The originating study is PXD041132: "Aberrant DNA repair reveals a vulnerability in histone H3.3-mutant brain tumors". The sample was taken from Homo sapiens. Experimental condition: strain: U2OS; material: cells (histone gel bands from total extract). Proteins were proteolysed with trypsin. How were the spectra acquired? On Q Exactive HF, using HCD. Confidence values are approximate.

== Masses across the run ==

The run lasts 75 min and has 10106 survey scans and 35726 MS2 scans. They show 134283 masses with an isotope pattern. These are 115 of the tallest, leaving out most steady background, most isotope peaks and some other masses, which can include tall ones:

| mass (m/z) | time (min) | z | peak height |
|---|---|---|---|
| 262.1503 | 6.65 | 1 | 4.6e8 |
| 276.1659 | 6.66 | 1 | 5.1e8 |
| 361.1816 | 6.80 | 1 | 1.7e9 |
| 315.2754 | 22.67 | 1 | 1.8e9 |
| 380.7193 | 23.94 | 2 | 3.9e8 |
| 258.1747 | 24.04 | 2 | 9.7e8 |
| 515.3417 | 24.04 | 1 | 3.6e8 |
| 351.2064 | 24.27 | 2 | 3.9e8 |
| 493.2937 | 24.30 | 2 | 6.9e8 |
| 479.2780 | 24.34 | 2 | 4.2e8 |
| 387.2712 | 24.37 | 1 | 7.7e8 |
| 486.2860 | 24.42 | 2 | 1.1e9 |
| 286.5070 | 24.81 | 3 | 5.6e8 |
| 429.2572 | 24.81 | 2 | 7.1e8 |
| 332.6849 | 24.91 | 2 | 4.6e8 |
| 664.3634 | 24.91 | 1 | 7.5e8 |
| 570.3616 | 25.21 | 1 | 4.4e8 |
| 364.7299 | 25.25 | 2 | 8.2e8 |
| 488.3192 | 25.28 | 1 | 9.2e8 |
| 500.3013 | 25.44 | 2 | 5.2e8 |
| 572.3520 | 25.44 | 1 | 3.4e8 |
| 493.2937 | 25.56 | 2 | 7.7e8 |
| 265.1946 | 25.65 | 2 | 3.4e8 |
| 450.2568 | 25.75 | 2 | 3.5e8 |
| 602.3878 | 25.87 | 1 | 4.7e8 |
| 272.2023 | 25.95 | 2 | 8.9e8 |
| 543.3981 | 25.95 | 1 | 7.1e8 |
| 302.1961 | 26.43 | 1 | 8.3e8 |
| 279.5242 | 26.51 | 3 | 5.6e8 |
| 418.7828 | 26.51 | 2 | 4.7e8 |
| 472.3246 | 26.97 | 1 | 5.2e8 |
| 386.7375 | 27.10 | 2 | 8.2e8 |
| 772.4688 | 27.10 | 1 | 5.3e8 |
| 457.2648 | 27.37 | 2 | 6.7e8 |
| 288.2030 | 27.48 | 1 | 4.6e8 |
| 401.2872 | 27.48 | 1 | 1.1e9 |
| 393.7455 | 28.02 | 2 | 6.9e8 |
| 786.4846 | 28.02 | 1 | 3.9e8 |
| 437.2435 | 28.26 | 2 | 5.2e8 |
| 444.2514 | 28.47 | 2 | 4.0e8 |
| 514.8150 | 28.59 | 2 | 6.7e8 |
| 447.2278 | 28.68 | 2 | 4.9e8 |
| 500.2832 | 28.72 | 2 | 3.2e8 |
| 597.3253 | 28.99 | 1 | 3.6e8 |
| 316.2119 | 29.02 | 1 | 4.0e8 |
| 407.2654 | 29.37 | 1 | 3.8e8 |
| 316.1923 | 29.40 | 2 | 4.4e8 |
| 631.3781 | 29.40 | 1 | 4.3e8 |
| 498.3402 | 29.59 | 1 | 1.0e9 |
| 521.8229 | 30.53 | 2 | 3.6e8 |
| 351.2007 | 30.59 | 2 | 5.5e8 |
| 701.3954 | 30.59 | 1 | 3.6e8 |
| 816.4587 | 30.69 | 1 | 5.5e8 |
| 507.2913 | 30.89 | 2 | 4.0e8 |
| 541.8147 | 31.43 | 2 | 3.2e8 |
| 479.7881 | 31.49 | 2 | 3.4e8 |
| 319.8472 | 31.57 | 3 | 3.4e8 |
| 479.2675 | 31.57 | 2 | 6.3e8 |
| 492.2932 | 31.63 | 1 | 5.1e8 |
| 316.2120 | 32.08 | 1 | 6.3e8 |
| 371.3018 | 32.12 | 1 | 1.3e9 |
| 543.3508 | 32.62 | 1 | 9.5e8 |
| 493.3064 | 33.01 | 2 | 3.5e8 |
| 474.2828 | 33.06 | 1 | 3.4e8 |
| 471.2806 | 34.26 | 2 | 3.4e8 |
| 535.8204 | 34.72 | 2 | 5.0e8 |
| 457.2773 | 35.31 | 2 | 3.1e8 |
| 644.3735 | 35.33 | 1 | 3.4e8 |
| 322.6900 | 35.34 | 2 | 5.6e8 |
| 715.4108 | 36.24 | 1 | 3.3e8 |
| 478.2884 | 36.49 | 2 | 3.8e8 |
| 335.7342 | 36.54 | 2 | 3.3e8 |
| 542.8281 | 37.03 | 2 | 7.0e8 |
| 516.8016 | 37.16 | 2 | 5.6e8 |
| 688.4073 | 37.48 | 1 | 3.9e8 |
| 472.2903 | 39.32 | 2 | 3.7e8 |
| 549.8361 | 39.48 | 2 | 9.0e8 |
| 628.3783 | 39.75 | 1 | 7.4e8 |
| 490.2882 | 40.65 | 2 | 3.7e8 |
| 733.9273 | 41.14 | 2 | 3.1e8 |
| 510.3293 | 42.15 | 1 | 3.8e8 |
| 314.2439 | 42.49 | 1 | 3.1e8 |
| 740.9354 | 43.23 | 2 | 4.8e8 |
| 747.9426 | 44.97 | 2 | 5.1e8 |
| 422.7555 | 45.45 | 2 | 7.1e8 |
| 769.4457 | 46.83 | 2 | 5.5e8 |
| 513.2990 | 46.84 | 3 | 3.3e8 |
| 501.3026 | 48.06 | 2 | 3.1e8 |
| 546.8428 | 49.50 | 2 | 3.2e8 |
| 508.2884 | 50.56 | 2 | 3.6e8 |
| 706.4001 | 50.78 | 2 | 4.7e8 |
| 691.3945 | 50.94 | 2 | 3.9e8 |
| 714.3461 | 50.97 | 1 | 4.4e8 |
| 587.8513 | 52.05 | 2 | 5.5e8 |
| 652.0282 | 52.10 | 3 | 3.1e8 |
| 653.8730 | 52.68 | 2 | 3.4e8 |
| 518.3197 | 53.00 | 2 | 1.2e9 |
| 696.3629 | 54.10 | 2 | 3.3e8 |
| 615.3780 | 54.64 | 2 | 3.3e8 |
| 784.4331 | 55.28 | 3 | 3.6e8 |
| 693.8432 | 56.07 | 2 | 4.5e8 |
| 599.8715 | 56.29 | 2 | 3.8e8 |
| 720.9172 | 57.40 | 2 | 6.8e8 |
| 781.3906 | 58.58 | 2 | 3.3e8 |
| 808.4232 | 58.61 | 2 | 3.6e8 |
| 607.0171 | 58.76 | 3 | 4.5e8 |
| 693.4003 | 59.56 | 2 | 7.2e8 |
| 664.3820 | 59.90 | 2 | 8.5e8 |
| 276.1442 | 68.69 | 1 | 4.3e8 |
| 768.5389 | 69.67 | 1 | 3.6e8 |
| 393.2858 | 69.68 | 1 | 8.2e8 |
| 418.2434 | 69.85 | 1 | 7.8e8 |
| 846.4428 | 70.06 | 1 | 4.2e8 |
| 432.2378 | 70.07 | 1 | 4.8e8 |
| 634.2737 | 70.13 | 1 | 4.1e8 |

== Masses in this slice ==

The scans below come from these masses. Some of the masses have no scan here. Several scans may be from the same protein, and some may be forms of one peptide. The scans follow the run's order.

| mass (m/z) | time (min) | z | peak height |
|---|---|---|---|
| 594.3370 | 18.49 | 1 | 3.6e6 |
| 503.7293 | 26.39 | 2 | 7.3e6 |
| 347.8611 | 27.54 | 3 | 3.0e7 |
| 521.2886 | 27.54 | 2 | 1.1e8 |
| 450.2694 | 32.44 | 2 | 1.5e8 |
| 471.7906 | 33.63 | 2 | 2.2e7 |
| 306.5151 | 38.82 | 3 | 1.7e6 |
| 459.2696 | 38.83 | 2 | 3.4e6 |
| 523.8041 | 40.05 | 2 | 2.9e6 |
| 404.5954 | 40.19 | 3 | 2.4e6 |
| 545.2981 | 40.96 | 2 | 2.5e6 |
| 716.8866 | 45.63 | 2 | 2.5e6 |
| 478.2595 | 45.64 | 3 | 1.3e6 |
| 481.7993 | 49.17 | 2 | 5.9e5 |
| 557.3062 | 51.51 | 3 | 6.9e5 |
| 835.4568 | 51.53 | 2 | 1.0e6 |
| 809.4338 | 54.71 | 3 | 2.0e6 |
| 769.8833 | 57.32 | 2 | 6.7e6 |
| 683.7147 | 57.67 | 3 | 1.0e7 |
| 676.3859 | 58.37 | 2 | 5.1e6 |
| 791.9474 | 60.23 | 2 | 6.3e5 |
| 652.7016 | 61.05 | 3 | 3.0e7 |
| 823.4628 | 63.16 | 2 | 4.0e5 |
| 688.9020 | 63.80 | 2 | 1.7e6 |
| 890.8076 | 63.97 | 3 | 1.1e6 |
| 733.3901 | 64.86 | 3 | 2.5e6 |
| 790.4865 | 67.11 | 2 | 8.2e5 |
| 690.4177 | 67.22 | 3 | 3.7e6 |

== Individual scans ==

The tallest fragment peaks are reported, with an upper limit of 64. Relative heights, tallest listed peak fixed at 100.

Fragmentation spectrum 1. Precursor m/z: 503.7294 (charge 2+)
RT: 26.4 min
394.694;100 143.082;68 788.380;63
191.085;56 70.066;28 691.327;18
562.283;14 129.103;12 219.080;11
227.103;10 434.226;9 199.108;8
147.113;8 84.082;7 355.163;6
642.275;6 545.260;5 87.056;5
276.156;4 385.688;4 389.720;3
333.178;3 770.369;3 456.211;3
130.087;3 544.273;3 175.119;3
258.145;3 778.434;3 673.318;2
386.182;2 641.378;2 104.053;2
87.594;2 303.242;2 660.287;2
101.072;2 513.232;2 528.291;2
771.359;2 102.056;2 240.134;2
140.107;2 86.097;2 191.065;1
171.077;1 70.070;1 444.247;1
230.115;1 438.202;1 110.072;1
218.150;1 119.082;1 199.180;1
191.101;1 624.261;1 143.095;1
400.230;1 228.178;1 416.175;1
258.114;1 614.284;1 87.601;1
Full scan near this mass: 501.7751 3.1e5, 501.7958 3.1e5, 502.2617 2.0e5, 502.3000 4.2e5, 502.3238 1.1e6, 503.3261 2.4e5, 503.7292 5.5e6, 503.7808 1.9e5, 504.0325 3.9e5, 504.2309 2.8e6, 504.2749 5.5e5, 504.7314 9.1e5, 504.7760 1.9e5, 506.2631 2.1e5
Marked peaks:
147.113  y1 +K
276.156  y2 +E
333.178  y3 +G
434.226  y4 +T
562.283  y5 +Q
691.327  y6 +E
788.380  y7 +P
394.694  y7++
219.080  b2 +SM
129.103  y1-H2O
130.087  y1-NH3
258.145  y2-H2O
544.273  y5-H2O
545.260  y5-NH3
673.318  y6-H2O
770.369  y7-H2O
771.359  y7-NH3
385.688  y7-H2O++
386.182  y7-NH3++
191.085  a2
199.108  int(PE-CO)
227.103  int(PE)
355.163  int(PEQ)
456.211  int(PEQT)
513.232  int(PEQTG)
642.275  int(PEQTGE)
70.066  Imm-P
84.082  Imm-K-NH3
101.072  Imm-Q
102.056  Imm-E
104.053  Imm-M
Best hit: SMPEQTGEK
Conf.: firm
Further peaks fit a co-eluting peptide: TQHIQQPR (2+), giving y1 175.119, b2 230.115, y3 400.230, y4 528.291, y5 641.378, y6 778.434

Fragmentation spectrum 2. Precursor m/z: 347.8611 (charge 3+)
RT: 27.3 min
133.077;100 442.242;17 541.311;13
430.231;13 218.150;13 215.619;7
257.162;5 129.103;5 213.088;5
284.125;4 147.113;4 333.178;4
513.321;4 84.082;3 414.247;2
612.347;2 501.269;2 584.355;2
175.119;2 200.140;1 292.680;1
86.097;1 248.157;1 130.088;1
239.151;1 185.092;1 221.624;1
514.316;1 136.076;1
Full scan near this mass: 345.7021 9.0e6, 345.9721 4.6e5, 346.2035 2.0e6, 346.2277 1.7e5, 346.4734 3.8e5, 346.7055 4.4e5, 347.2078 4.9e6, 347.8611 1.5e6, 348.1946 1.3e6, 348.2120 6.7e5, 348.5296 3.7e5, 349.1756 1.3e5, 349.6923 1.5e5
Marked peaks:
147.113  y1 +K
218.150  y2 +A
333.178  y3 +D
430.231  y4 +P
215.619  y4++
501.269  y5 +A
442.242  b4
221.624  b4++
541.311  b5 +V
612.347  b6 +A
129.103  y1-H2O
130.088  y1-NH3
200.140  y2-H2O
239.151  b2-NH3
414.247  a4
584.355  a6
284.125  int(APD)
84.082  Imm-K-NH3
Best hit: VRGEVAPDAK
Conf.: firm

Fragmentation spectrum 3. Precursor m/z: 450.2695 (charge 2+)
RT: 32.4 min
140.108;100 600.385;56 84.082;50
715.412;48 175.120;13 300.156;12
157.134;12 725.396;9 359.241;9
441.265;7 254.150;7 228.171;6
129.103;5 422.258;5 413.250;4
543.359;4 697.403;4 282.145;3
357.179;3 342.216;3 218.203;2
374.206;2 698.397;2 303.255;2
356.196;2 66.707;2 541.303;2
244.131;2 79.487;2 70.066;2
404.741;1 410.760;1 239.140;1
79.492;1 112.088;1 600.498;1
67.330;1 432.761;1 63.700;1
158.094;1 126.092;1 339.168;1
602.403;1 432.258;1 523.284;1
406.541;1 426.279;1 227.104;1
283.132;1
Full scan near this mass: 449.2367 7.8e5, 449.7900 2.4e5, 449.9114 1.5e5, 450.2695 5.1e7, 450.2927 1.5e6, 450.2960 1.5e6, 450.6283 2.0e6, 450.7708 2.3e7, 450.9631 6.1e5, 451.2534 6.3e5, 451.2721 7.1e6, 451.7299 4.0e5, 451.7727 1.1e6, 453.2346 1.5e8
Marked peaks:
175.120  y1 +R
359.241  y3 +AL
543.359  y4 +K[Propionyl]
600.385  y5 +G
300.156  b3 +AEV
357.179  b4 +G
541.303  b5 +K[Propionyl]
158.094  y1-NH3
342.216  y3-NH3
282.145  b3-H2O
339.168  b4-H2O
523.284  b5-H2O
441.265  precursor-H2O++
112.088  Imm-R-NH3
Best hit: AEVGK[Propionyl]ALR
Conf.: good

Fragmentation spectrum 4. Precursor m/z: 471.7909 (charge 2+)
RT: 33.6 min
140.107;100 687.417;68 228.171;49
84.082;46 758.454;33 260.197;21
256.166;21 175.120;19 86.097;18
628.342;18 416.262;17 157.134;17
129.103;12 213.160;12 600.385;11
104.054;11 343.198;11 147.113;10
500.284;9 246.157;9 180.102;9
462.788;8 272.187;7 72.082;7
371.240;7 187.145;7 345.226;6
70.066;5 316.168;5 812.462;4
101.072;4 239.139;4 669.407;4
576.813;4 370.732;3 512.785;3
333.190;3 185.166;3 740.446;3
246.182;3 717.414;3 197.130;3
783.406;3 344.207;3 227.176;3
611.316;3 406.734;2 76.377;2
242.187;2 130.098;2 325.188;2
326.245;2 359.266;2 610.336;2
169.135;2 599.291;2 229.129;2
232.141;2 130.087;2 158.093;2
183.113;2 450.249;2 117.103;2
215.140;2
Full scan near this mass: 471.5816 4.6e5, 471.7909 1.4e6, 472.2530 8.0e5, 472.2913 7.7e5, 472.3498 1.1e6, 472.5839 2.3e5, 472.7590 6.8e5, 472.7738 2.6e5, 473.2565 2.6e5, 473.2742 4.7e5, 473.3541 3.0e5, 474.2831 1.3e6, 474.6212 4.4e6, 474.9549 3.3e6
Marked peaks:
175.120  y1 +R
246.157  y2 +A
345.226  y3 +V
416.262  y4 +A
600.385  y5 +K[Propionyl]
687.417  y6 +S
758.454  y7 +A
256.166  b2 +K[Propionyl]A
343.198  b3 +S
158.093  y1-NH3
229.129  y2-NH3
669.407  y6-H2O
740.446  y7-H2O
239.139  b2-NH3
325.188  b3-H2O
157.134  a1
228.171  a2
462.788  precursor-H2O++
72.082  Imm-V
Best hit: K[Propionyl]ASK[Propionyl]AVAR
Conf.: good

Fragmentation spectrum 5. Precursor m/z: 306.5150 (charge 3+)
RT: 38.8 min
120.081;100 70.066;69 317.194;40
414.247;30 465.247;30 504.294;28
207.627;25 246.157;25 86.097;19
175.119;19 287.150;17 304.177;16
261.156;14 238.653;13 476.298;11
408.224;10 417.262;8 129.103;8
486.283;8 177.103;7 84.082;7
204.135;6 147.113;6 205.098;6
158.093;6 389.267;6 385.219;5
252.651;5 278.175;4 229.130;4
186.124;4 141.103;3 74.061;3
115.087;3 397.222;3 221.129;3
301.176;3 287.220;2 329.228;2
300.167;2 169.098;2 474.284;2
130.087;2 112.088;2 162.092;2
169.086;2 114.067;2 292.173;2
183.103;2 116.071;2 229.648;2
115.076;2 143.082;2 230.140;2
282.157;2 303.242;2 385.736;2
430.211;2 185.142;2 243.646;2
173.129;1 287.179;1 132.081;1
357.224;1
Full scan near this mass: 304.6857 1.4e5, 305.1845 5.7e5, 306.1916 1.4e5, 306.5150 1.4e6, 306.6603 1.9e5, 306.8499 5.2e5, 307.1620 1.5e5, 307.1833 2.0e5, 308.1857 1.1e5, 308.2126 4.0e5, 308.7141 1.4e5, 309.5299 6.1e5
Marked peaks:
175.119  y1 +R
246.157  y2 +A
317.194  y3 +A
414.247  y4 +P
207.627  y4++
385.736  y7++ +RLS
304.177  b2 +FR
417.262  b3 +L
504.294  b4 +S
252.651  b4++
301.176  b5++ +P
158.093  y1-NH3
229.130  y2-NH3
300.167  y3-NH3
397.222  y4-NH3
287.150  b2-NH3
486.283  b4-H2O
243.646  b4-H2O++
292.173  b5-H2O++
389.267  a3
476.298  a4
115.087  int(AA-CO)
141.103  int(PA-CO)
143.082  int(AA)
169.098  int(PA)
357.224  int(RLS)
70.066  Imm-P
86.097  Imm-L/I
112.088  Imm-R-NH3
120.081  Imm-F
Best hit: FRLSPAAR
Conf.: firm

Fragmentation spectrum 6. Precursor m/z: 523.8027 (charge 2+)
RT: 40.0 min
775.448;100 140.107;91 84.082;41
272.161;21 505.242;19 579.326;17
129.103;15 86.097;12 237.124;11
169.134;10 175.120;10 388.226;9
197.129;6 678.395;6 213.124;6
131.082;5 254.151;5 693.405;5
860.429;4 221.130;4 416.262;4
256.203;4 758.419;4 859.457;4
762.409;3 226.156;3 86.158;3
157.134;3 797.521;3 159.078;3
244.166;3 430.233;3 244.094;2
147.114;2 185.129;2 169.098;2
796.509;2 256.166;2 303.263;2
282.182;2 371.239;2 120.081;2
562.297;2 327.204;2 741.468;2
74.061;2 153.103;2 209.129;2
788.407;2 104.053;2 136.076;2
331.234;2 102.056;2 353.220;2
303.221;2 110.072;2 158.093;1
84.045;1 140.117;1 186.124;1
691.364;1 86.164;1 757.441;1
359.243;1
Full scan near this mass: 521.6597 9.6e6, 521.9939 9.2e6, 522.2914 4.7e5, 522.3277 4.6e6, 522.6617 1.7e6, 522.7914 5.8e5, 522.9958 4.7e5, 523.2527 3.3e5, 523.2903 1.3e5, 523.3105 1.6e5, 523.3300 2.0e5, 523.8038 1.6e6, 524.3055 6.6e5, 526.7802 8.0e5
Marked peaks:
175.120  y1 +R
359.243  y2 +K[Propionyl]
416.262  y3 +G
579.326  y4 +Y
678.395  y5 +V
775.448  y6 +P
388.226  y6++
272.161  b2 +SK[Propionyl]
158.093  y1-NH3
562.297  y4-NH3
758.419  y6-NH3
254.151  b2-H2O
244.166  a2
136.076  Imm-Y
Best hit: SK[Propionyl]PVYGK[Propionyl]R
Conf.: good

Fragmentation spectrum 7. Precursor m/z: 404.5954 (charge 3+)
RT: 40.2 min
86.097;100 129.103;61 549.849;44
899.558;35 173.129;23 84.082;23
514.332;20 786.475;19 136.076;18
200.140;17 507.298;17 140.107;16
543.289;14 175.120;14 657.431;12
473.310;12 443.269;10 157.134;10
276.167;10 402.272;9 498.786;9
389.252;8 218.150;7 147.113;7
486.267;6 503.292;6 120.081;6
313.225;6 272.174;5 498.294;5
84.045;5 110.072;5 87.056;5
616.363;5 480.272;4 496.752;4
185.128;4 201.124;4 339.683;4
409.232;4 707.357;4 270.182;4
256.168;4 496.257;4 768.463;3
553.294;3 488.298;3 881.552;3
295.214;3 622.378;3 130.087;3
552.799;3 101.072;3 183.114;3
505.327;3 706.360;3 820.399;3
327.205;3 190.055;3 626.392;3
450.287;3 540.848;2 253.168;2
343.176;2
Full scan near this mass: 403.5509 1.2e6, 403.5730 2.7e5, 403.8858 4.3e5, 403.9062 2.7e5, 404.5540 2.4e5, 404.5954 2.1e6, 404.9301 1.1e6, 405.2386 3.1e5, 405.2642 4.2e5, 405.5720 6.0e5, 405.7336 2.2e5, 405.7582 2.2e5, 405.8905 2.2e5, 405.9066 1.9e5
Marked peaks:
147.113  y1 +K
657.431  y5
786.475  y6 +E
899.558  y7 +I
450.287  y7++
514.332  y8++ +K
185.128  b2 +AL
313.225  b3 +K
768.463  b7
129.103  y1-H2O
130.087  y1-NH3
881.552  y7-H2O
505.327  y8-H2O++
295.214  b3-H2O
157.134  a2
84.045  Imm-E-H2O
84.082  Imm-K-NH3
86.097  Imm-L/I
87.056  Imm-N
Best hit: ALKIEVNK[Propionyl]LK
Conf.: speculative

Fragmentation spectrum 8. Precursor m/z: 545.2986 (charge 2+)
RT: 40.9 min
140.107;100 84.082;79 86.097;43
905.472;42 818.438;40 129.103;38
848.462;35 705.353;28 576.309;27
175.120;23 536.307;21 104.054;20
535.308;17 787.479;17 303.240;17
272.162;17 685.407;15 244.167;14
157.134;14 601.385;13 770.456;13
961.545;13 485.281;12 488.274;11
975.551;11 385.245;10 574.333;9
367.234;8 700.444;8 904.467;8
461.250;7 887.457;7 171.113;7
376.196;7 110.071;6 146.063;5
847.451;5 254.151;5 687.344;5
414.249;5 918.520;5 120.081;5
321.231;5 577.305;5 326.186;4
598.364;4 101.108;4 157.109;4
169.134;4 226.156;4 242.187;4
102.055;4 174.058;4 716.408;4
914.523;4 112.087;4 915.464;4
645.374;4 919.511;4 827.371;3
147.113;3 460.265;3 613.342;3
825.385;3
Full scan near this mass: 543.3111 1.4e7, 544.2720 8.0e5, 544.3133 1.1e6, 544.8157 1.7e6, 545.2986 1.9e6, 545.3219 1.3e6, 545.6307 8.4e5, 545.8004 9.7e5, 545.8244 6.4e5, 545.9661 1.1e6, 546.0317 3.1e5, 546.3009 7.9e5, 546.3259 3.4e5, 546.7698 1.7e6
Marked peaks:
175.120  y1 +R
376.196  y3 +NS
576.309  y5 +SI
705.353  y6 +E
818.438  y7 +L
905.472  y8 +S
272.162  b2 +K[Propionyl]S
385.245  b3 +L
157.109  y1-H2O
687.344  y6-H2O
887.457  y8-H2O
254.151  b2-H2O
367.234  b3-H2O
157.134  a1
244.167  a2
86.097  Imm-L/I
102.055  Imm-E
112.087  Imm-R-NH3
Best hit: K[Propionyl]SLESINSR
Conf.: good

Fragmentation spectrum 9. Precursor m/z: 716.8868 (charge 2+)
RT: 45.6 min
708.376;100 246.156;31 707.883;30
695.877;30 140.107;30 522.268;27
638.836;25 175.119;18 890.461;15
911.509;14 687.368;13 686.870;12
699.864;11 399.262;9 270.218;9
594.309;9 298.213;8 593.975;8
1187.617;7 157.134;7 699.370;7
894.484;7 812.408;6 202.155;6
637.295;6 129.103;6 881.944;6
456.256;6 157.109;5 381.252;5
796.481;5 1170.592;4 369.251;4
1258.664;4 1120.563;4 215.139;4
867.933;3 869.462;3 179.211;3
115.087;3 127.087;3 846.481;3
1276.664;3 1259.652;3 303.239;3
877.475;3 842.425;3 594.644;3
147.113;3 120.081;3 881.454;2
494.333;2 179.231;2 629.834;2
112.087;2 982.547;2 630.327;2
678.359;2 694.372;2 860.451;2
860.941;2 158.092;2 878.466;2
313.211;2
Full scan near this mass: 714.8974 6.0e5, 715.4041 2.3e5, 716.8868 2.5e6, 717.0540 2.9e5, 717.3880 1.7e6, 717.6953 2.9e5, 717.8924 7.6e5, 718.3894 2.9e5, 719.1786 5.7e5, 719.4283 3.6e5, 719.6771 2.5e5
Marked peaks:
175.119  y1 +R
246.156  y2 +A
522.268  y4 +FE
637.295  y5 +D
1120.563  y9
1276.664  y10 +R
638.836  y10++
313.211  b2 +RR
796.481  b6
911.509  b7 +D
456.256  b7++
1187.617  b9 +FE
594.309  b9++
1258.664  b10 +A
629.834  b10++
157.109  y1-H2O
158.092  y1-NH3
1259.652  y10-NH3
630.327  y10-NH3++
894.484  b7-NH3
1170.592  b9-NH3
707.883  precursor-H2O++
708.376  precursor-NH3++
112.087  Imm-R-NH3
120.081  Imm-F
Best hit: RRLQIEDFEAR
Conf.: firm

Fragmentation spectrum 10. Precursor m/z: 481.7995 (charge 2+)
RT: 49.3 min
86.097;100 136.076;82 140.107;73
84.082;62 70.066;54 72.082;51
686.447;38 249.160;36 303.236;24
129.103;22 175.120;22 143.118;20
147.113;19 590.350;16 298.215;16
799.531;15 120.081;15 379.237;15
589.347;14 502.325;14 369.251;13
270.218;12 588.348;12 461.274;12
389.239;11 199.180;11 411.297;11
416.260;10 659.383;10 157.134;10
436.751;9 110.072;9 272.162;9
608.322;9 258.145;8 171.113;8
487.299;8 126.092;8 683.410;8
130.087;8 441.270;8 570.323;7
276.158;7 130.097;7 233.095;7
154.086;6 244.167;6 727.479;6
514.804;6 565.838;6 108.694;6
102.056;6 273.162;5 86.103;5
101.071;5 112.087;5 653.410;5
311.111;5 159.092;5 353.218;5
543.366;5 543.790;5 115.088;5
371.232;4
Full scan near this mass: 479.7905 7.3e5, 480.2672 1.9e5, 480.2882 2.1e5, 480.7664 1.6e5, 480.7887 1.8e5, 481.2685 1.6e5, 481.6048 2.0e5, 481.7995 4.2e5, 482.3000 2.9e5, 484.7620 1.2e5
Marked peaks:
147.113  y1 +K
276.158  y2 +E
389.239  y3 +I
502.325  y4 +I
686.447  y5 +K[Propionyl]
799.531  y6 +L
461.274  b3 +YLK[Propionyl]
129.103  y1-H2O
130.087  y1-NH3
258.145  y2-H2O
371.232  y3-H2O
249.160  a2
411.297  int(LK[Propionyl]I)
84.082  Imm-K-NH3
86.097  Imm-L/I
102.056  Imm-E
136.076  Imm-Y
Best hit: YLK[Propionyl]IIEK
Conf.: good

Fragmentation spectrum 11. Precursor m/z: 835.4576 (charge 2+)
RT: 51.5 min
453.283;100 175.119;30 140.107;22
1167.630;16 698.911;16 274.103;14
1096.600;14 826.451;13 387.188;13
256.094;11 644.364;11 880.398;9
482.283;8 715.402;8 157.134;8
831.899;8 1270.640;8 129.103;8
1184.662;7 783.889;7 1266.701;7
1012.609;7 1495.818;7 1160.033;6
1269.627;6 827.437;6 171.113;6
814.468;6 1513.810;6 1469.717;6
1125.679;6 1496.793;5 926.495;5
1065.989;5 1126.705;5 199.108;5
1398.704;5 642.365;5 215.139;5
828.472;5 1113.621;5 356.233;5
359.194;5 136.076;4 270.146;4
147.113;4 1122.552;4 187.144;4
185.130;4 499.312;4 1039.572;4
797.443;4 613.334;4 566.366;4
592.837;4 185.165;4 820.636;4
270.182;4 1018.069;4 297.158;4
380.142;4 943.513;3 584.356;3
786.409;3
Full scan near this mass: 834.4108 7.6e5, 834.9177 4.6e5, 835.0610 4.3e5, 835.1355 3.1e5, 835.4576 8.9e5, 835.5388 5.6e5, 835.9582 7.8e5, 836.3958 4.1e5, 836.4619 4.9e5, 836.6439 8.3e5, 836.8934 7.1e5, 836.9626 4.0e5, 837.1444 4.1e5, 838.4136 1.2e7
Marked peaks:
175.119  y1 +R
499.312  y4 +PAR
814.468  y6 +K[Propionyl]M
943.513  y7 +E
1113.621  y9 +GL
1184.662  y10 +A
592.837  y10++
642.365  y11++ +V
698.911  y12++ +I
274.103  b3 +GSE
387.188  b4 +I
1495.818  b14
482.283  y4-NH3
613.334  y5-NH3
797.443  y6-NH3
926.495  y7-NH3
1039.572  y8-NH3
1096.600  y9-NH3
1167.630  y10-NH3
1266.701  y11-NH3
256.094  b3-H2O
359.194  a4
826.451  precursor-H2O++
Best hit: GSEIVAGLEK[Propionyl]MPARR
Conf.: good

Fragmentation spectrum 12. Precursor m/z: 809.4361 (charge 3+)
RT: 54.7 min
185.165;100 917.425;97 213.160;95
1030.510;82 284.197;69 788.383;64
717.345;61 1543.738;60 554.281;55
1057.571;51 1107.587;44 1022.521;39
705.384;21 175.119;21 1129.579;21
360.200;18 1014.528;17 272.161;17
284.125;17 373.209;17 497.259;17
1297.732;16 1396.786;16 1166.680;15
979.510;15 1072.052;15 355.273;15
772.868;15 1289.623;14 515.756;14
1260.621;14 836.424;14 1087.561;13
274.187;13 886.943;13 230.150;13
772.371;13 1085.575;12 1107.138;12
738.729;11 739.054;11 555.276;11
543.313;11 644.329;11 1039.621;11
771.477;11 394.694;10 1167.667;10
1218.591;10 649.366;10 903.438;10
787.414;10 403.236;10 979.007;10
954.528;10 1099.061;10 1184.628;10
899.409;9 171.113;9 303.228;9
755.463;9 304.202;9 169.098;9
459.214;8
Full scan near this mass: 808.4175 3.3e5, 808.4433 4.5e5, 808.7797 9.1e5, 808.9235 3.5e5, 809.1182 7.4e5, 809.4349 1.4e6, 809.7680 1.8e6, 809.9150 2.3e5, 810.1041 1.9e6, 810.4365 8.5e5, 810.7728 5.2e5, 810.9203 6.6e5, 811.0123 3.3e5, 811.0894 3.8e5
Marked peaks:
175.119  y1 +R
360.200  y3 +GQ
497.259  y4 +H
554.281  y5 +G
717.345  y6 +Y
788.383  y7 +A
394.694  y7++
917.425  y8 +E
459.214  y8++
1030.510  y9 +I
515.756  y9++
1129.579  y10 +V
1260.621  y11 +M
1543.738  y14 +PAD
772.371  y14++
836.424  y15++ +K
886.943  y16++ +T
979.007  y17++ +K[Propionyl]
1022.521  y18++ +S
1072.052  y19++ +V
213.160  b2 +LV
284.197  b3 +A
755.463  b7
1166.680  b11
1297.732  b12 +M
649.366  b12++
1396.786  b13 +V
899.409  y8-H2O
1099.061  y20-NH3++
185.165  a2
169.098  int(PA)
171.113  int(VA)
230.150  int(TK)
272.161  int(SK[Propionyl])
284.125  int(PAD)
373.209  int(SK[Propionyl]T)
772.868  y14++ 13C
979.510  y17++ 13C
Best hit: LVAVSK[Propionyl]TKPADMVIEAYGHGQR
Conf.: good

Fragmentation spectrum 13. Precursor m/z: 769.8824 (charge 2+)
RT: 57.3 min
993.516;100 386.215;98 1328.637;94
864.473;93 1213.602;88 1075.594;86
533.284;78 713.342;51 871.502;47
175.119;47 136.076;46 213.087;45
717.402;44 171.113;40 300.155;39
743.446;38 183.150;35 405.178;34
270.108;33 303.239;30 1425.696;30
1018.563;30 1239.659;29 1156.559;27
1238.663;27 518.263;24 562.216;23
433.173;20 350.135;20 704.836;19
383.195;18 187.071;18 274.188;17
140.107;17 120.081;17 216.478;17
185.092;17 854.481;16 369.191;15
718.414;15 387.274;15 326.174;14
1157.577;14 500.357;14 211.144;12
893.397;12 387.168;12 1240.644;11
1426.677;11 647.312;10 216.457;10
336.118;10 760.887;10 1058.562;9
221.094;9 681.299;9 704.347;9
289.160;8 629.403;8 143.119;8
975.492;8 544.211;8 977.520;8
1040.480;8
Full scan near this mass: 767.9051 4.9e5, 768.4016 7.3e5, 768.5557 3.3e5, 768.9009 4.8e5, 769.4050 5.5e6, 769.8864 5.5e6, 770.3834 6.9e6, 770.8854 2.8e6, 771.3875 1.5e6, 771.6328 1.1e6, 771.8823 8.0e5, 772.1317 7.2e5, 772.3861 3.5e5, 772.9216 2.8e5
Marked peaks:
175.119  y1 +R
289.160  y2 +N
386.215  y3 +P
533.284  y4 +F
717.402  y5 +K[Propionyl]
864.473  y6 +F
993.516  y7 +E
1156.559  y8 +Y
1213.602  y9 +G
1328.637  y10 +D
1425.696  y11 +P
713.342  y11++
211.144  b2 +LP
326.174  b3 +D
383.195  b4 +G
369.191  y3-NH3
975.492  y7-H2O
704.347  y11-H2O++
704.836  y11-NH3++
183.150  a2
760.887  precursor-H2O++
185.092  int(PD-CO)
213.087  int(PD)
221.094  int(GY)
270.108  int(PDG)
336.118  int(DGY)
350.135  int(GYE)
433.173  int(PDGY)
562.216  int(PDGYE)
120.081  Imm-F
136.076  Imm-Y
Best hit: LPDGYEFK[Propionyl]FPNR
Conf.: good

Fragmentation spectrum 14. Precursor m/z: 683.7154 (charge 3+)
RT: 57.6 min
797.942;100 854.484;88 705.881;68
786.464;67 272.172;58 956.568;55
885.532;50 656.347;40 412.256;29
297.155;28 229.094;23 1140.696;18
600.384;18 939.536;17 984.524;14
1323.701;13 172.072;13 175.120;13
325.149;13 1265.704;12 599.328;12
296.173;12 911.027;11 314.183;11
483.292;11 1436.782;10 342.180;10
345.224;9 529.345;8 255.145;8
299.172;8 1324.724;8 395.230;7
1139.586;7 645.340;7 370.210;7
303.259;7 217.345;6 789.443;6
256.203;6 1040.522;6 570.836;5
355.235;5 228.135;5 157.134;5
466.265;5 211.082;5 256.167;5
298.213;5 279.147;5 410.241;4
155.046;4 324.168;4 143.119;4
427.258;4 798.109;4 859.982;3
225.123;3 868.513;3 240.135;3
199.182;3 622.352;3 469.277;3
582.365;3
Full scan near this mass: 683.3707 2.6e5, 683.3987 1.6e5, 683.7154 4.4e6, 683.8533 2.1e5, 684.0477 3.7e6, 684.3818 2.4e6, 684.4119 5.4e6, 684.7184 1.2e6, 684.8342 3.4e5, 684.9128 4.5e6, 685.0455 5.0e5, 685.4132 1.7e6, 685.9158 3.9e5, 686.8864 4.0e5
Marked peaks:
175.120  y1 +R
272.172  y2 +P
645.340  y5 +MIE
984.524  y8 +PLE
599.328  y10++ +GR
656.347  y11++ +N
705.881  y12++ +V
797.942  y13++ +K[Propionyl]
854.484  y14++ +I
911.027  y15++ +L
939.536  y16++ +G
172.072  b2 +GN
229.094  b3 +G
342.180  b4 +L
255.145  y2-NH3
155.046  b2-NH3
211.082  b3-H2O
324.168  b4-H2O
325.149  b4-NH3
622.352  b6-NH3
314.183  a4
298.213  int(IK[Propionyl])
Best hit: GNGLIK[Propionyl]VNGRPLEMIEPR
Conf.: good

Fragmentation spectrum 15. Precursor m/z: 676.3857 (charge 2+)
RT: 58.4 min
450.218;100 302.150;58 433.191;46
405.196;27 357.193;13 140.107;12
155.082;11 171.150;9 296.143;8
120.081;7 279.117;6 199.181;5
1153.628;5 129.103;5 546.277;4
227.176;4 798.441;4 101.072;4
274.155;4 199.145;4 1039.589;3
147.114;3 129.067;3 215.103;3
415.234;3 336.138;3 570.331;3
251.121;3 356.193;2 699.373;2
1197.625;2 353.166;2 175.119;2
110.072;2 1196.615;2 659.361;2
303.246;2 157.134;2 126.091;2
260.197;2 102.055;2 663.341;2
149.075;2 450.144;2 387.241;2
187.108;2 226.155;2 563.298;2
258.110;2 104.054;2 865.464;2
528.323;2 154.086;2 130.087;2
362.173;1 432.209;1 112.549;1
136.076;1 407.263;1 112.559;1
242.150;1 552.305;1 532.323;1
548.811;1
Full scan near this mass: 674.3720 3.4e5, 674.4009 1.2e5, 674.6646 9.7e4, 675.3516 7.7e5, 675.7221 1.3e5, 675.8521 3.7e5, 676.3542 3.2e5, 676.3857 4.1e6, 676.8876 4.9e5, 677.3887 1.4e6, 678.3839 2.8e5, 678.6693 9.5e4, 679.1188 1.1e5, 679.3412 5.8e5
Marked peaks:
147.114  y1 +K
260.197  y2 +L
407.263  y3 +F
570.331  y4 +Y
699.373  y5 +E
798.441  y6 +V
1039.589  y8 +GK[Propionyl]
1153.628  y9 +N
199.145  b2 +VV
129.103  y1-H2O
130.087  y1-NH3
171.150  a2
102.055  Imm-E
120.081  Imm-F
136.076  Imm-Y
Best hit: VVNGK[Propionyl]VEYFLK
Conf.: tentative

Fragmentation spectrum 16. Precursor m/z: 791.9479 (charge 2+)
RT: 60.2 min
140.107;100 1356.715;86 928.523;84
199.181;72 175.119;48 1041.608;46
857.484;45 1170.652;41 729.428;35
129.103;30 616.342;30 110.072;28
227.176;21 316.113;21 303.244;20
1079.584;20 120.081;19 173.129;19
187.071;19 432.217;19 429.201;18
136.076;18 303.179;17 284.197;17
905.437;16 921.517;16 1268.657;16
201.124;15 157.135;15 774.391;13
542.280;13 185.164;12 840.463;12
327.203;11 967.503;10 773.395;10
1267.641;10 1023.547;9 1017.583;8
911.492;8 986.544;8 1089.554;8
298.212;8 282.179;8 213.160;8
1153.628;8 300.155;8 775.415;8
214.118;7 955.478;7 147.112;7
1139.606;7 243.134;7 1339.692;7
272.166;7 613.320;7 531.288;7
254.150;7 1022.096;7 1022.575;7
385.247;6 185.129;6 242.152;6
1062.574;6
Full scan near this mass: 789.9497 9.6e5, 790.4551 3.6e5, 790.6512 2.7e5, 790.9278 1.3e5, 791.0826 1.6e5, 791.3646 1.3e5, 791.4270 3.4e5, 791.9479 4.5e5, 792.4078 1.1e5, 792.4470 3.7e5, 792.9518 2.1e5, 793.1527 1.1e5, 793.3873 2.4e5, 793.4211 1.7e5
Marked peaks:
175.119  y1 +R
303.179  y2 +Q
432.217  y3 +E
616.342  y4 +K[Propionyl]
729.428  y5 +L
857.484  y6 +Q
928.523  y7 +A
1041.608  y8 +L
1170.652  y9 +E
1356.715  y11 +GE
227.176  b2 +LI
284.197  b3 +G
542.280  b5 +EE
840.463  y6-NH3
911.492  y7-NH3
1153.628  y9-NH3
1339.692  y11-NH3
199.181  a2
157.135  int(LA-CO)
185.129  int(LA)
187.071  int(GE)
242.152  int(QL)
243.134  int(EL)
298.212  int(LK[Propionyl])
300.155  int(IGE)
316.113  int(GEE)
429.201  int(IGEE)
Best hit: LIGEELAQLK[Propionyl]EQR
Conf.: good

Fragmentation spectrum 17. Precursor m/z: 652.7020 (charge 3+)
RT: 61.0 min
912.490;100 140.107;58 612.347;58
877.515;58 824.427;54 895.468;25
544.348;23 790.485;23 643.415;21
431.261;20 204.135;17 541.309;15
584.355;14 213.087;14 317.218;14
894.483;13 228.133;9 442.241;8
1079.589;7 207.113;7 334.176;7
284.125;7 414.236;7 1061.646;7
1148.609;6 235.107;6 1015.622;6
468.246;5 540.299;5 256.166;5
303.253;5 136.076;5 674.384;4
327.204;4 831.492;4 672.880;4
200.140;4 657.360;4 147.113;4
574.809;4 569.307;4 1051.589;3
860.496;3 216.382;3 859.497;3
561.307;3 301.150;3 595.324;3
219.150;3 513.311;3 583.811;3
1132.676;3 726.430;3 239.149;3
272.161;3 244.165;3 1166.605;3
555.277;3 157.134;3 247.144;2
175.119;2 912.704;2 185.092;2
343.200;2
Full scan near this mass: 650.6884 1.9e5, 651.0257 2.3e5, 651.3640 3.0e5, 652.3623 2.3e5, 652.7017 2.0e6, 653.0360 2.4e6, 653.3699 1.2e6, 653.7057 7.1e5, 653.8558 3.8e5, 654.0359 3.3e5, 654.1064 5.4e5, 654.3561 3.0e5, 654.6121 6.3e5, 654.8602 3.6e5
Compared with scan 2, this peptide measures about 914.52 Da heavier. The peaks in common include that scan's b4, b5, b6 and y1. Shifted by that mass, divided by the ion's charge: that scan's y2 to 1132.676 (y10 here), y4++ to 672.880 (y12++ here).
Marked peaks:
147.113  y1 +K
204.135  y2 +G
317.218  y3 +L
431.261  y4 +N
544.348  y5 +L
643.415  y6 +V
790.485  y7 +F
877.515  y8 +S
1061.646  y9 +K[Propionyl]
1132.676  y10 +A
672.880  y12++ +PD
442.241  b4
541.309  b5 +V
612.347  b6 +A
824.427  b8 +PD
895.468  b9 +A
1079.589  b10 +K[Propionyl]
540.299  b10++
583.811  b11++ +S
414.236  y4-NH3
859.497  y8-H2O
860.496  y8-NH3
239.149  b2-NH3
595.324  b6-NH3
1148.609  b11-H2O
574.809  b11-H2O++
584.355  a6
1051.589  a10
185.092  int(PD-CO)
200.140  int(LN-CO)
207.113  int(SF-CO)
213.087  int(PD)
219.150  int(FV-CO)
228.133  int(LN)
235.107  int(SF)
244.165  int(K[Propionyl]S-CO)
247.144  int(FV)
256.166  int(AK[Propionyl])
272.161  int(K[Propionyl]S)
284.125  int(APD)
327.204  int(VLN)
334.176  int(SFV)
343.200  int(AK[Propionyl]S)
468.246  int(PDAK[Propionyl])
555.277  int(PDAK[Propionyl]S)
Best hit: VRGEVAPDAK[Propionyl]SFVLNLGK
Conf.: good

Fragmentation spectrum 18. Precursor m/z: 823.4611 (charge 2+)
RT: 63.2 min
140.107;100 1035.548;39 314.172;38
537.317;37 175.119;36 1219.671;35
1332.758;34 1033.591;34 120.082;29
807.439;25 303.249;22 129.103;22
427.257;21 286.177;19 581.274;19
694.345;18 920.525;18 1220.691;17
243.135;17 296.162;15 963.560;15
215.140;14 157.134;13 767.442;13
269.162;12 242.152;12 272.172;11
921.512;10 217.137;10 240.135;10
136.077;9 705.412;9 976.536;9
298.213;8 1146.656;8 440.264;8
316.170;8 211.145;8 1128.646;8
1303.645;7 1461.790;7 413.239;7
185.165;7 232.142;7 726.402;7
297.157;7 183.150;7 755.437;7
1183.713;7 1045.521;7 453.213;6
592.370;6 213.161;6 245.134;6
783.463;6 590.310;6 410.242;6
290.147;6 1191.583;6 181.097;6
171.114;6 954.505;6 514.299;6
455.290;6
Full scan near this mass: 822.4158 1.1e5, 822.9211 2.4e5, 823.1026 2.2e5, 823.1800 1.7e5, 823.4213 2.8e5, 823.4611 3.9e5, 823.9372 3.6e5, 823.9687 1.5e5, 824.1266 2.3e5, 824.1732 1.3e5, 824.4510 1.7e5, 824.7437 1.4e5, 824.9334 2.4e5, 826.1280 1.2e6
Marked peaks:
175.119  y1 +R
290.147  y2 +D
453.213  y3 +Y
581.274  y4 +Q
807.439  y6 +LI
920.525  y7 +I
1035.548  y8 +D
1219.671  y9 +K[Propionyl]
1332.758  y10 +I
1461.790  y11 +E
314.172  b2 +K[Propionyl]E
427.257  b3 +I
726.402  b5 +K[Propionyl]D
296.162  b2-H2O
157.134  a1
286.177  a2
413.239  int(IK[Propionyl]D)
455.290  int(DILI)
136.077  Imm-Y
Best hit: K[Propionyl]EIK[Propionyl]DILIQYDR
Conf.: fair
Close rivals: [Propionyl]-KEIK[Propionyl]DILIQYDR (speculative)
The site of the modification is ambiguous.

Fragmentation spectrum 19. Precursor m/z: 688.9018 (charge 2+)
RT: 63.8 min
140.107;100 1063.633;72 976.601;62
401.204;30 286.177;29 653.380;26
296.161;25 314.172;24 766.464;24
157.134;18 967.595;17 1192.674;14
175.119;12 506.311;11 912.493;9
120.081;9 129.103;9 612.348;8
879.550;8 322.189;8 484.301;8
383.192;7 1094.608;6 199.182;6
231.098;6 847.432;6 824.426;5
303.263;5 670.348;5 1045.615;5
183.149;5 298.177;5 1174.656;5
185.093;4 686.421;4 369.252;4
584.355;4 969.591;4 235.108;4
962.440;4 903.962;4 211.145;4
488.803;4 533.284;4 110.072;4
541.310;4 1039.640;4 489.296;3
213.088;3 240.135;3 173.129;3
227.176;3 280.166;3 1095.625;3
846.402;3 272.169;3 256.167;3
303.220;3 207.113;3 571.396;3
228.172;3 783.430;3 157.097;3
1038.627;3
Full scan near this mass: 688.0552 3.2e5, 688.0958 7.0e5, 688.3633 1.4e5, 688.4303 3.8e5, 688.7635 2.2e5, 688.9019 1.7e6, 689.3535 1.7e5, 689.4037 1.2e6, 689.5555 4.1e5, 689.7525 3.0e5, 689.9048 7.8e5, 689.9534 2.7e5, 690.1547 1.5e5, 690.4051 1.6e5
Marked peaks:
175.119  y1 +R
322.189  y2 +F
506.311  y3 +K[Propionyl]
653.380  y4 +F
766.464  y5 +L
879.550  y6 +L
976.601  y7 +P
488.803  y7++
1063.633  y8 +S
1192.674  y9 +E
314.172  b2 +K[Propionyl]E
401.204  b3 +S
1045.615  y8-H2O
1174.656  y9-H2O
296.161  b2-H2O
383.192  b3-H2O
157.134  a1
286.177  a2
157.097  int(SP-CO)
183.149  int(PL-CO)
185.093  int(SP)
199.182  int(LL-CO)
211.145  int(PL)
227.176  int(LL)
280.166  int(SPL-H2O)
298.177  int(SPL)
120.081  Imm-F
Best hit: K[Propionyl]ESPLLFK[Propionyl]FR
Conf.: good

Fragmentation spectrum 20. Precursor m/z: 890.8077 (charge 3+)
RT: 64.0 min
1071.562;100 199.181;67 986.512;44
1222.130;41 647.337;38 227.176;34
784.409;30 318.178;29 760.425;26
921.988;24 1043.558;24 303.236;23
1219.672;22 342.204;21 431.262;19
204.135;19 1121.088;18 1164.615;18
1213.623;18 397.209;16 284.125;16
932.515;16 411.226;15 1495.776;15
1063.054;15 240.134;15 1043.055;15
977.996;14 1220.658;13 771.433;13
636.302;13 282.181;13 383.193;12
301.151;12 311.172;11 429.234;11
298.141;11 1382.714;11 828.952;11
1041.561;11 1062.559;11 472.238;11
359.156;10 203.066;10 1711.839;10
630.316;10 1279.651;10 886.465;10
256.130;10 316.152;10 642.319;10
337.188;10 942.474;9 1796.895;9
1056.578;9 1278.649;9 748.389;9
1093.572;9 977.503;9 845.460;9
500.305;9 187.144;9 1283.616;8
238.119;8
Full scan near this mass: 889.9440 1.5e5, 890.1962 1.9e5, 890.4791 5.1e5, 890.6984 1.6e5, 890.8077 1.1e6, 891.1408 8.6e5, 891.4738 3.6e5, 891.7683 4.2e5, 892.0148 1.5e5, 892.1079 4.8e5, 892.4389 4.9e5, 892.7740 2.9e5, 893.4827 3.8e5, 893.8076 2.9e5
Marked peaks:
204.135  y2 +GK
318.178  y3 +N
431.262  y4 +L
647.337  y6 +SE
760.425  y7 +I
771.433  y13++
828.952  y14++ +D
886.465  y15++ +D
921.988  y16++ +A
986.512  y17++ +E
1043.055  y18++ +I
1071.562  y19++ +G
1121.088  y20++ +V
1164.615  y21++ +S
1222.130  y22++ +D
1278.649  y23++ +L
227.176  b2 +IL
342.204  b3 +D
429.234  b4 +S
301.151  y3-NH3
630.316  y6-NH3
977.503  y17-H2O++
977.996  y17-NH3++
1062.559  y19-H2O++
1063.054  y19-NH3++
1213.623  y22-NH3++
411.226  b4-H2O
199.181  a2
203.066  int(DS)
298.141  int(LDS-H2O)
316.152  int(LDS)
359.156  int(DSVG)
1043.558  y18++ 13C
Best hit: ILDSVGIEADDDRLNK[Propionyl]VISELNGK with an M+1 precursor
Conf.: good

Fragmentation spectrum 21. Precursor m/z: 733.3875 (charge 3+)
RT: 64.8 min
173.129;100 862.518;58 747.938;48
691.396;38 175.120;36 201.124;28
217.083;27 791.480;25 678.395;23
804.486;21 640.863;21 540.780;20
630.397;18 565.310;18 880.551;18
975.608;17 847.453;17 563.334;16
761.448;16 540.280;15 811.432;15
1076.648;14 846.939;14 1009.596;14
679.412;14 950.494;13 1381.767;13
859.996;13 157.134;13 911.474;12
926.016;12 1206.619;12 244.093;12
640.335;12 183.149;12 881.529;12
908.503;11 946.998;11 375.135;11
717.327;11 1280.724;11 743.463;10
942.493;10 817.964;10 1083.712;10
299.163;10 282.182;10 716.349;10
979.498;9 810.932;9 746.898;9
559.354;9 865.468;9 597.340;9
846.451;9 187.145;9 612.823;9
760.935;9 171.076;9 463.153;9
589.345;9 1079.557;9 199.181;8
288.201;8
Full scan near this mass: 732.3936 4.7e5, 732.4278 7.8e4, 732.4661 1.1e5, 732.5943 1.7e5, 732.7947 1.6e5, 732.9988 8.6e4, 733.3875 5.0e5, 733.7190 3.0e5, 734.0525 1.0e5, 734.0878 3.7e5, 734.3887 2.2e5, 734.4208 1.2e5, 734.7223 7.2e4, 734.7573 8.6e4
Marked peaks:
175.120  y1 +R
288.201  y2 +I
559.354  y4 +SK[Propionyl]
630.397  y5 +A
743.463  y6 +L
880.551  y7 +H
1009.596  y8 +E
1280.724  y10 +SK[Propionyl]
640.863  y10++
1381.767  y11 +T
691.396  y11++
747.938  y12++ +I
804.486  y13++ +I
926.016  y15++ +DQ
217.083  b2 +TD
463.153  b4 +MD
862.518  y7-H2O
859.996  y14-NH3++
375.135  int(MDQ)
Best hit: TDMDQIITSK[Propionyl]EHLASK[Propionyl]IR
Conf.: good

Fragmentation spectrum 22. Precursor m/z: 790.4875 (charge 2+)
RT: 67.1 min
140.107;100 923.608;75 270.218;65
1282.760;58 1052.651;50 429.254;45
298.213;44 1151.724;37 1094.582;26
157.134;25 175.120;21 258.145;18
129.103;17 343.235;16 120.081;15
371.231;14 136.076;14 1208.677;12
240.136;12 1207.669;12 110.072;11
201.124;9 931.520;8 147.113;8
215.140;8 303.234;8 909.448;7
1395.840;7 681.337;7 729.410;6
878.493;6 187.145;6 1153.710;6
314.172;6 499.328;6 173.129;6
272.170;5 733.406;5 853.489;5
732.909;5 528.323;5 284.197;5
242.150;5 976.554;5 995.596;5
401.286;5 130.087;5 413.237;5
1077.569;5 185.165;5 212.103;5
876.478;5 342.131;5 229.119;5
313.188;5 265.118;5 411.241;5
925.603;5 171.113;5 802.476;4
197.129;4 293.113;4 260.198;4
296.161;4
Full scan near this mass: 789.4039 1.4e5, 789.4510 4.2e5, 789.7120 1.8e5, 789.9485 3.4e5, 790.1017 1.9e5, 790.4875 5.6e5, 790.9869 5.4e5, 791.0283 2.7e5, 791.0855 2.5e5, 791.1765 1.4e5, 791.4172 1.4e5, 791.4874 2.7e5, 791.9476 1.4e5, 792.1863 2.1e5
Marked peaks:
175.120  y1 +R
401.286  y3 +LI
923.608  y8
1052.651  y9 +E
1151.724  y10 +V
1282.760  y11 +M
1395.840  y12 +L
298.213  b2 +K[Propionyl]L
429.254  b3 +M
528.323  b4 +V
411.241  b3-H2O
157.134  a1
270.218  a2
201.124  int(VE-CO)
229.119  int(VE)
242.150  int(LQ)
313.188  int(LQA)
Best hit: K[Propionyl]LMVEPLQAILIR
Conf.: good

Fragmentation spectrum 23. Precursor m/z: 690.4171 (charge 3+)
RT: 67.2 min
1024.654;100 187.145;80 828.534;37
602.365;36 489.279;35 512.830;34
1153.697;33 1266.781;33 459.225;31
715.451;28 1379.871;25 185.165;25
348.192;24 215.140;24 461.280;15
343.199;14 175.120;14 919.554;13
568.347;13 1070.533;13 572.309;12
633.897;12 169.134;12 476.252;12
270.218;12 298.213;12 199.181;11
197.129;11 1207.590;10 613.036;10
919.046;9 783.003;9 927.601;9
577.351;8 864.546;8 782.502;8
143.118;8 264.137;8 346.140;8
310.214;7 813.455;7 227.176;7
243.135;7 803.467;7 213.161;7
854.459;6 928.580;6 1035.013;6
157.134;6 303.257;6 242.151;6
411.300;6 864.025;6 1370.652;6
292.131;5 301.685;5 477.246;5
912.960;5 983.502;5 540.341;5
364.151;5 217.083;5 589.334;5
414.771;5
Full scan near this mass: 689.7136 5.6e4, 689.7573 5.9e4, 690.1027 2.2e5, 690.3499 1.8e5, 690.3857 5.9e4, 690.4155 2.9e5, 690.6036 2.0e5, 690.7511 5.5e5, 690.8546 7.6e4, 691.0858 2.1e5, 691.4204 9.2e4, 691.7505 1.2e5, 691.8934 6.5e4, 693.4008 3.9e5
Marked peaks:
175.120  y1 +R
489.279  y4 +GKE
602.365  y5 +L
301.685  y5++
715.451  y6 +L
828.534  y7 +L
414.771  y7++
927.601  y8 +V
1024.654  y9 +P
512.830  y9++
1153.697  y10 +E
577.351  y10++
1266.781  y11 +L
633.897  y11++
1379.871  y12 +L
782.502  y13++ +K[Propionyl]
864.025  y14++ +Y
215.140  b2 +TL
343.199  b3 +Q
803.467  b6 +YK[Propionyl]L
568.347  y10-H2O++
919.046  y15-H2O++
197.129  b2-H2O
187.145  a2
185.165  int(VL-CO)
199.181  int(LL-CO)
213.161  int(VL)
227.176  int(LL)
242.151  int(LQ)
243.135  int(LE)
264.137  int(QY-CO)
270.218  int(K[Propionyl]L-CO)
292.131  int(QY)
298.213  int(K[Propionyl]L)
310.214  int(PVL)
348.192  int(YK[Propionyl])
411.300  int(K[Propionyl]LL)
461.280  int(YK[Propionyl]L)
476.252  int(QYK[Propionyl])
540.341  int(K[Propionyl]LLE)
589.334  int(LQYK[Propionyl])
783.003  y13++ 13C
919.554  y15-H2O++ 13C
Best hit: TLQYK[Propionyl]LLEPVLLLGKER
Conf.: good

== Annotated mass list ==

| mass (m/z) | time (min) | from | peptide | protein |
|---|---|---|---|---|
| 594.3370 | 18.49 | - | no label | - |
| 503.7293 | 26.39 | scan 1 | SMPEQTGEK | RPL30 |
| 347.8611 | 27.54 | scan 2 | VRGEVAPDAK | LGALS1 |
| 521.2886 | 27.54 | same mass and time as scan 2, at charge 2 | VRGEVAPDAK | LGALS1 |
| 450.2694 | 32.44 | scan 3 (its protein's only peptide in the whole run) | AEVGK[Propionyl]ALR | TGM7 (rests on one peptide) |
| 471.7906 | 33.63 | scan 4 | K[Propionyl]ASK[Propionyl]AVAR | EIF3G |
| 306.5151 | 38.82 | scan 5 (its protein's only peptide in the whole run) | FRLSPAAR | PDHX (rests on one peptide) |
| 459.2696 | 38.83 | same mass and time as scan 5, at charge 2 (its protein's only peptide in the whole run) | FRLSPAAR | PDHX (rests on one peptide) |
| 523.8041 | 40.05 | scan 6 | SK[Propionyl]PVYGK[Propionyl]R | KYAT3 |
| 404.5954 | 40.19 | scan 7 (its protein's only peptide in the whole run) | ALKIEVNK[Propionyl]LK (only a guess) | CCDC62, if the peptide is right (rests on one peptide) |
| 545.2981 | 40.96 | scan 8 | K[Propionyl]SLESINSR | RPL30 |
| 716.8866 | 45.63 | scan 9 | RRLQIEDFEAR | NDUFA13 |
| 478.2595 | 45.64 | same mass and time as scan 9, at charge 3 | RRLQIEDFEAR | NDUFA13 |
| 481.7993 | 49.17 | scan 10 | YLK[Propionyl]IIEK | AP1M1 |
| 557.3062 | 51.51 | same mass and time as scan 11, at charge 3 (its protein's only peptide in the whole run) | GSEIVAGLEK[Propionyl]MPARR | GRN (rests on one peptide) |
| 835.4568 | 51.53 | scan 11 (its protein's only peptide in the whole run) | GSEIVAGLEK[Propionyl]MPARR | GRN (rests on one peptide) |
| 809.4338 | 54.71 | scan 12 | LVAVSK[Propionyl]TKPADMVIEAYGHGQR | PLPBP |
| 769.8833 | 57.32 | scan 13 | LPDGYEFK[Propionyl]FPNR | LGALS1 |
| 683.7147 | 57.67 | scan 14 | GNGLIK[Propionyl]VNGRPLEMIEPR | RPS16 |
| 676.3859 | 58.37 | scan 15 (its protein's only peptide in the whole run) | VVNGK[Propionyl]VEYFLK (only a guess) | CBX3, if the peptide is right (rests on one peptide) |
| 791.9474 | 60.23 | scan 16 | LIGEELAQLK[Propionyl]EQR | ATXN3 |
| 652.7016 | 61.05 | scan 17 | VRGEVAPDAK[Propionyl]SFVLNLGK | LGALS1 |
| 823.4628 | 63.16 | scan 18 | K[Propionyl]EIK[Propionyl]DILIQYDR (site uncertain) | RPS16 |
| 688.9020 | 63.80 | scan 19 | K[Propionyl]ESPLLFK[Propionyl]FR | MSN |
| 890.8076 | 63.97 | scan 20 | ILDSVGIEADDDRLNK[Propionyl]VISELNGK with an M+1 precursor | RPLP2 |
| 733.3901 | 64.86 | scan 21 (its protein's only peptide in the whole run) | TDMDQIITSK[Propionyl]EHLASK[Propionyl]IR | NIBAN2 (rests on one peptide) |
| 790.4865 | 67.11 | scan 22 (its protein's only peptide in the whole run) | K[Propionyl]LMVEPLQAILIR | CUL2 (rests on one peptide) |
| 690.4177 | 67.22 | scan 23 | TLQYK[Propionyl]LLEPVLLLGKER | RPS16 |

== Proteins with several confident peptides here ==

- Scans 1 and 8: 2 peptides of Large ribosomal subunit protein eL30 (RPL30, P62888). These scans cover residues 9-17 and 107-115 of its 115 residues.
- Scans 2, 13 and 17: 3 peptides of Galectin-1 (LGALS1, P09382). These scans cover residues 20-37 and 101-112 of its 135 residues.
- Scans 14, 18 and 23: 3 peptides of Small ribosomal subunit protein uS9 (RPS16, P62249). These scans cover residues 28-62 and 106-117 of its 146 residues.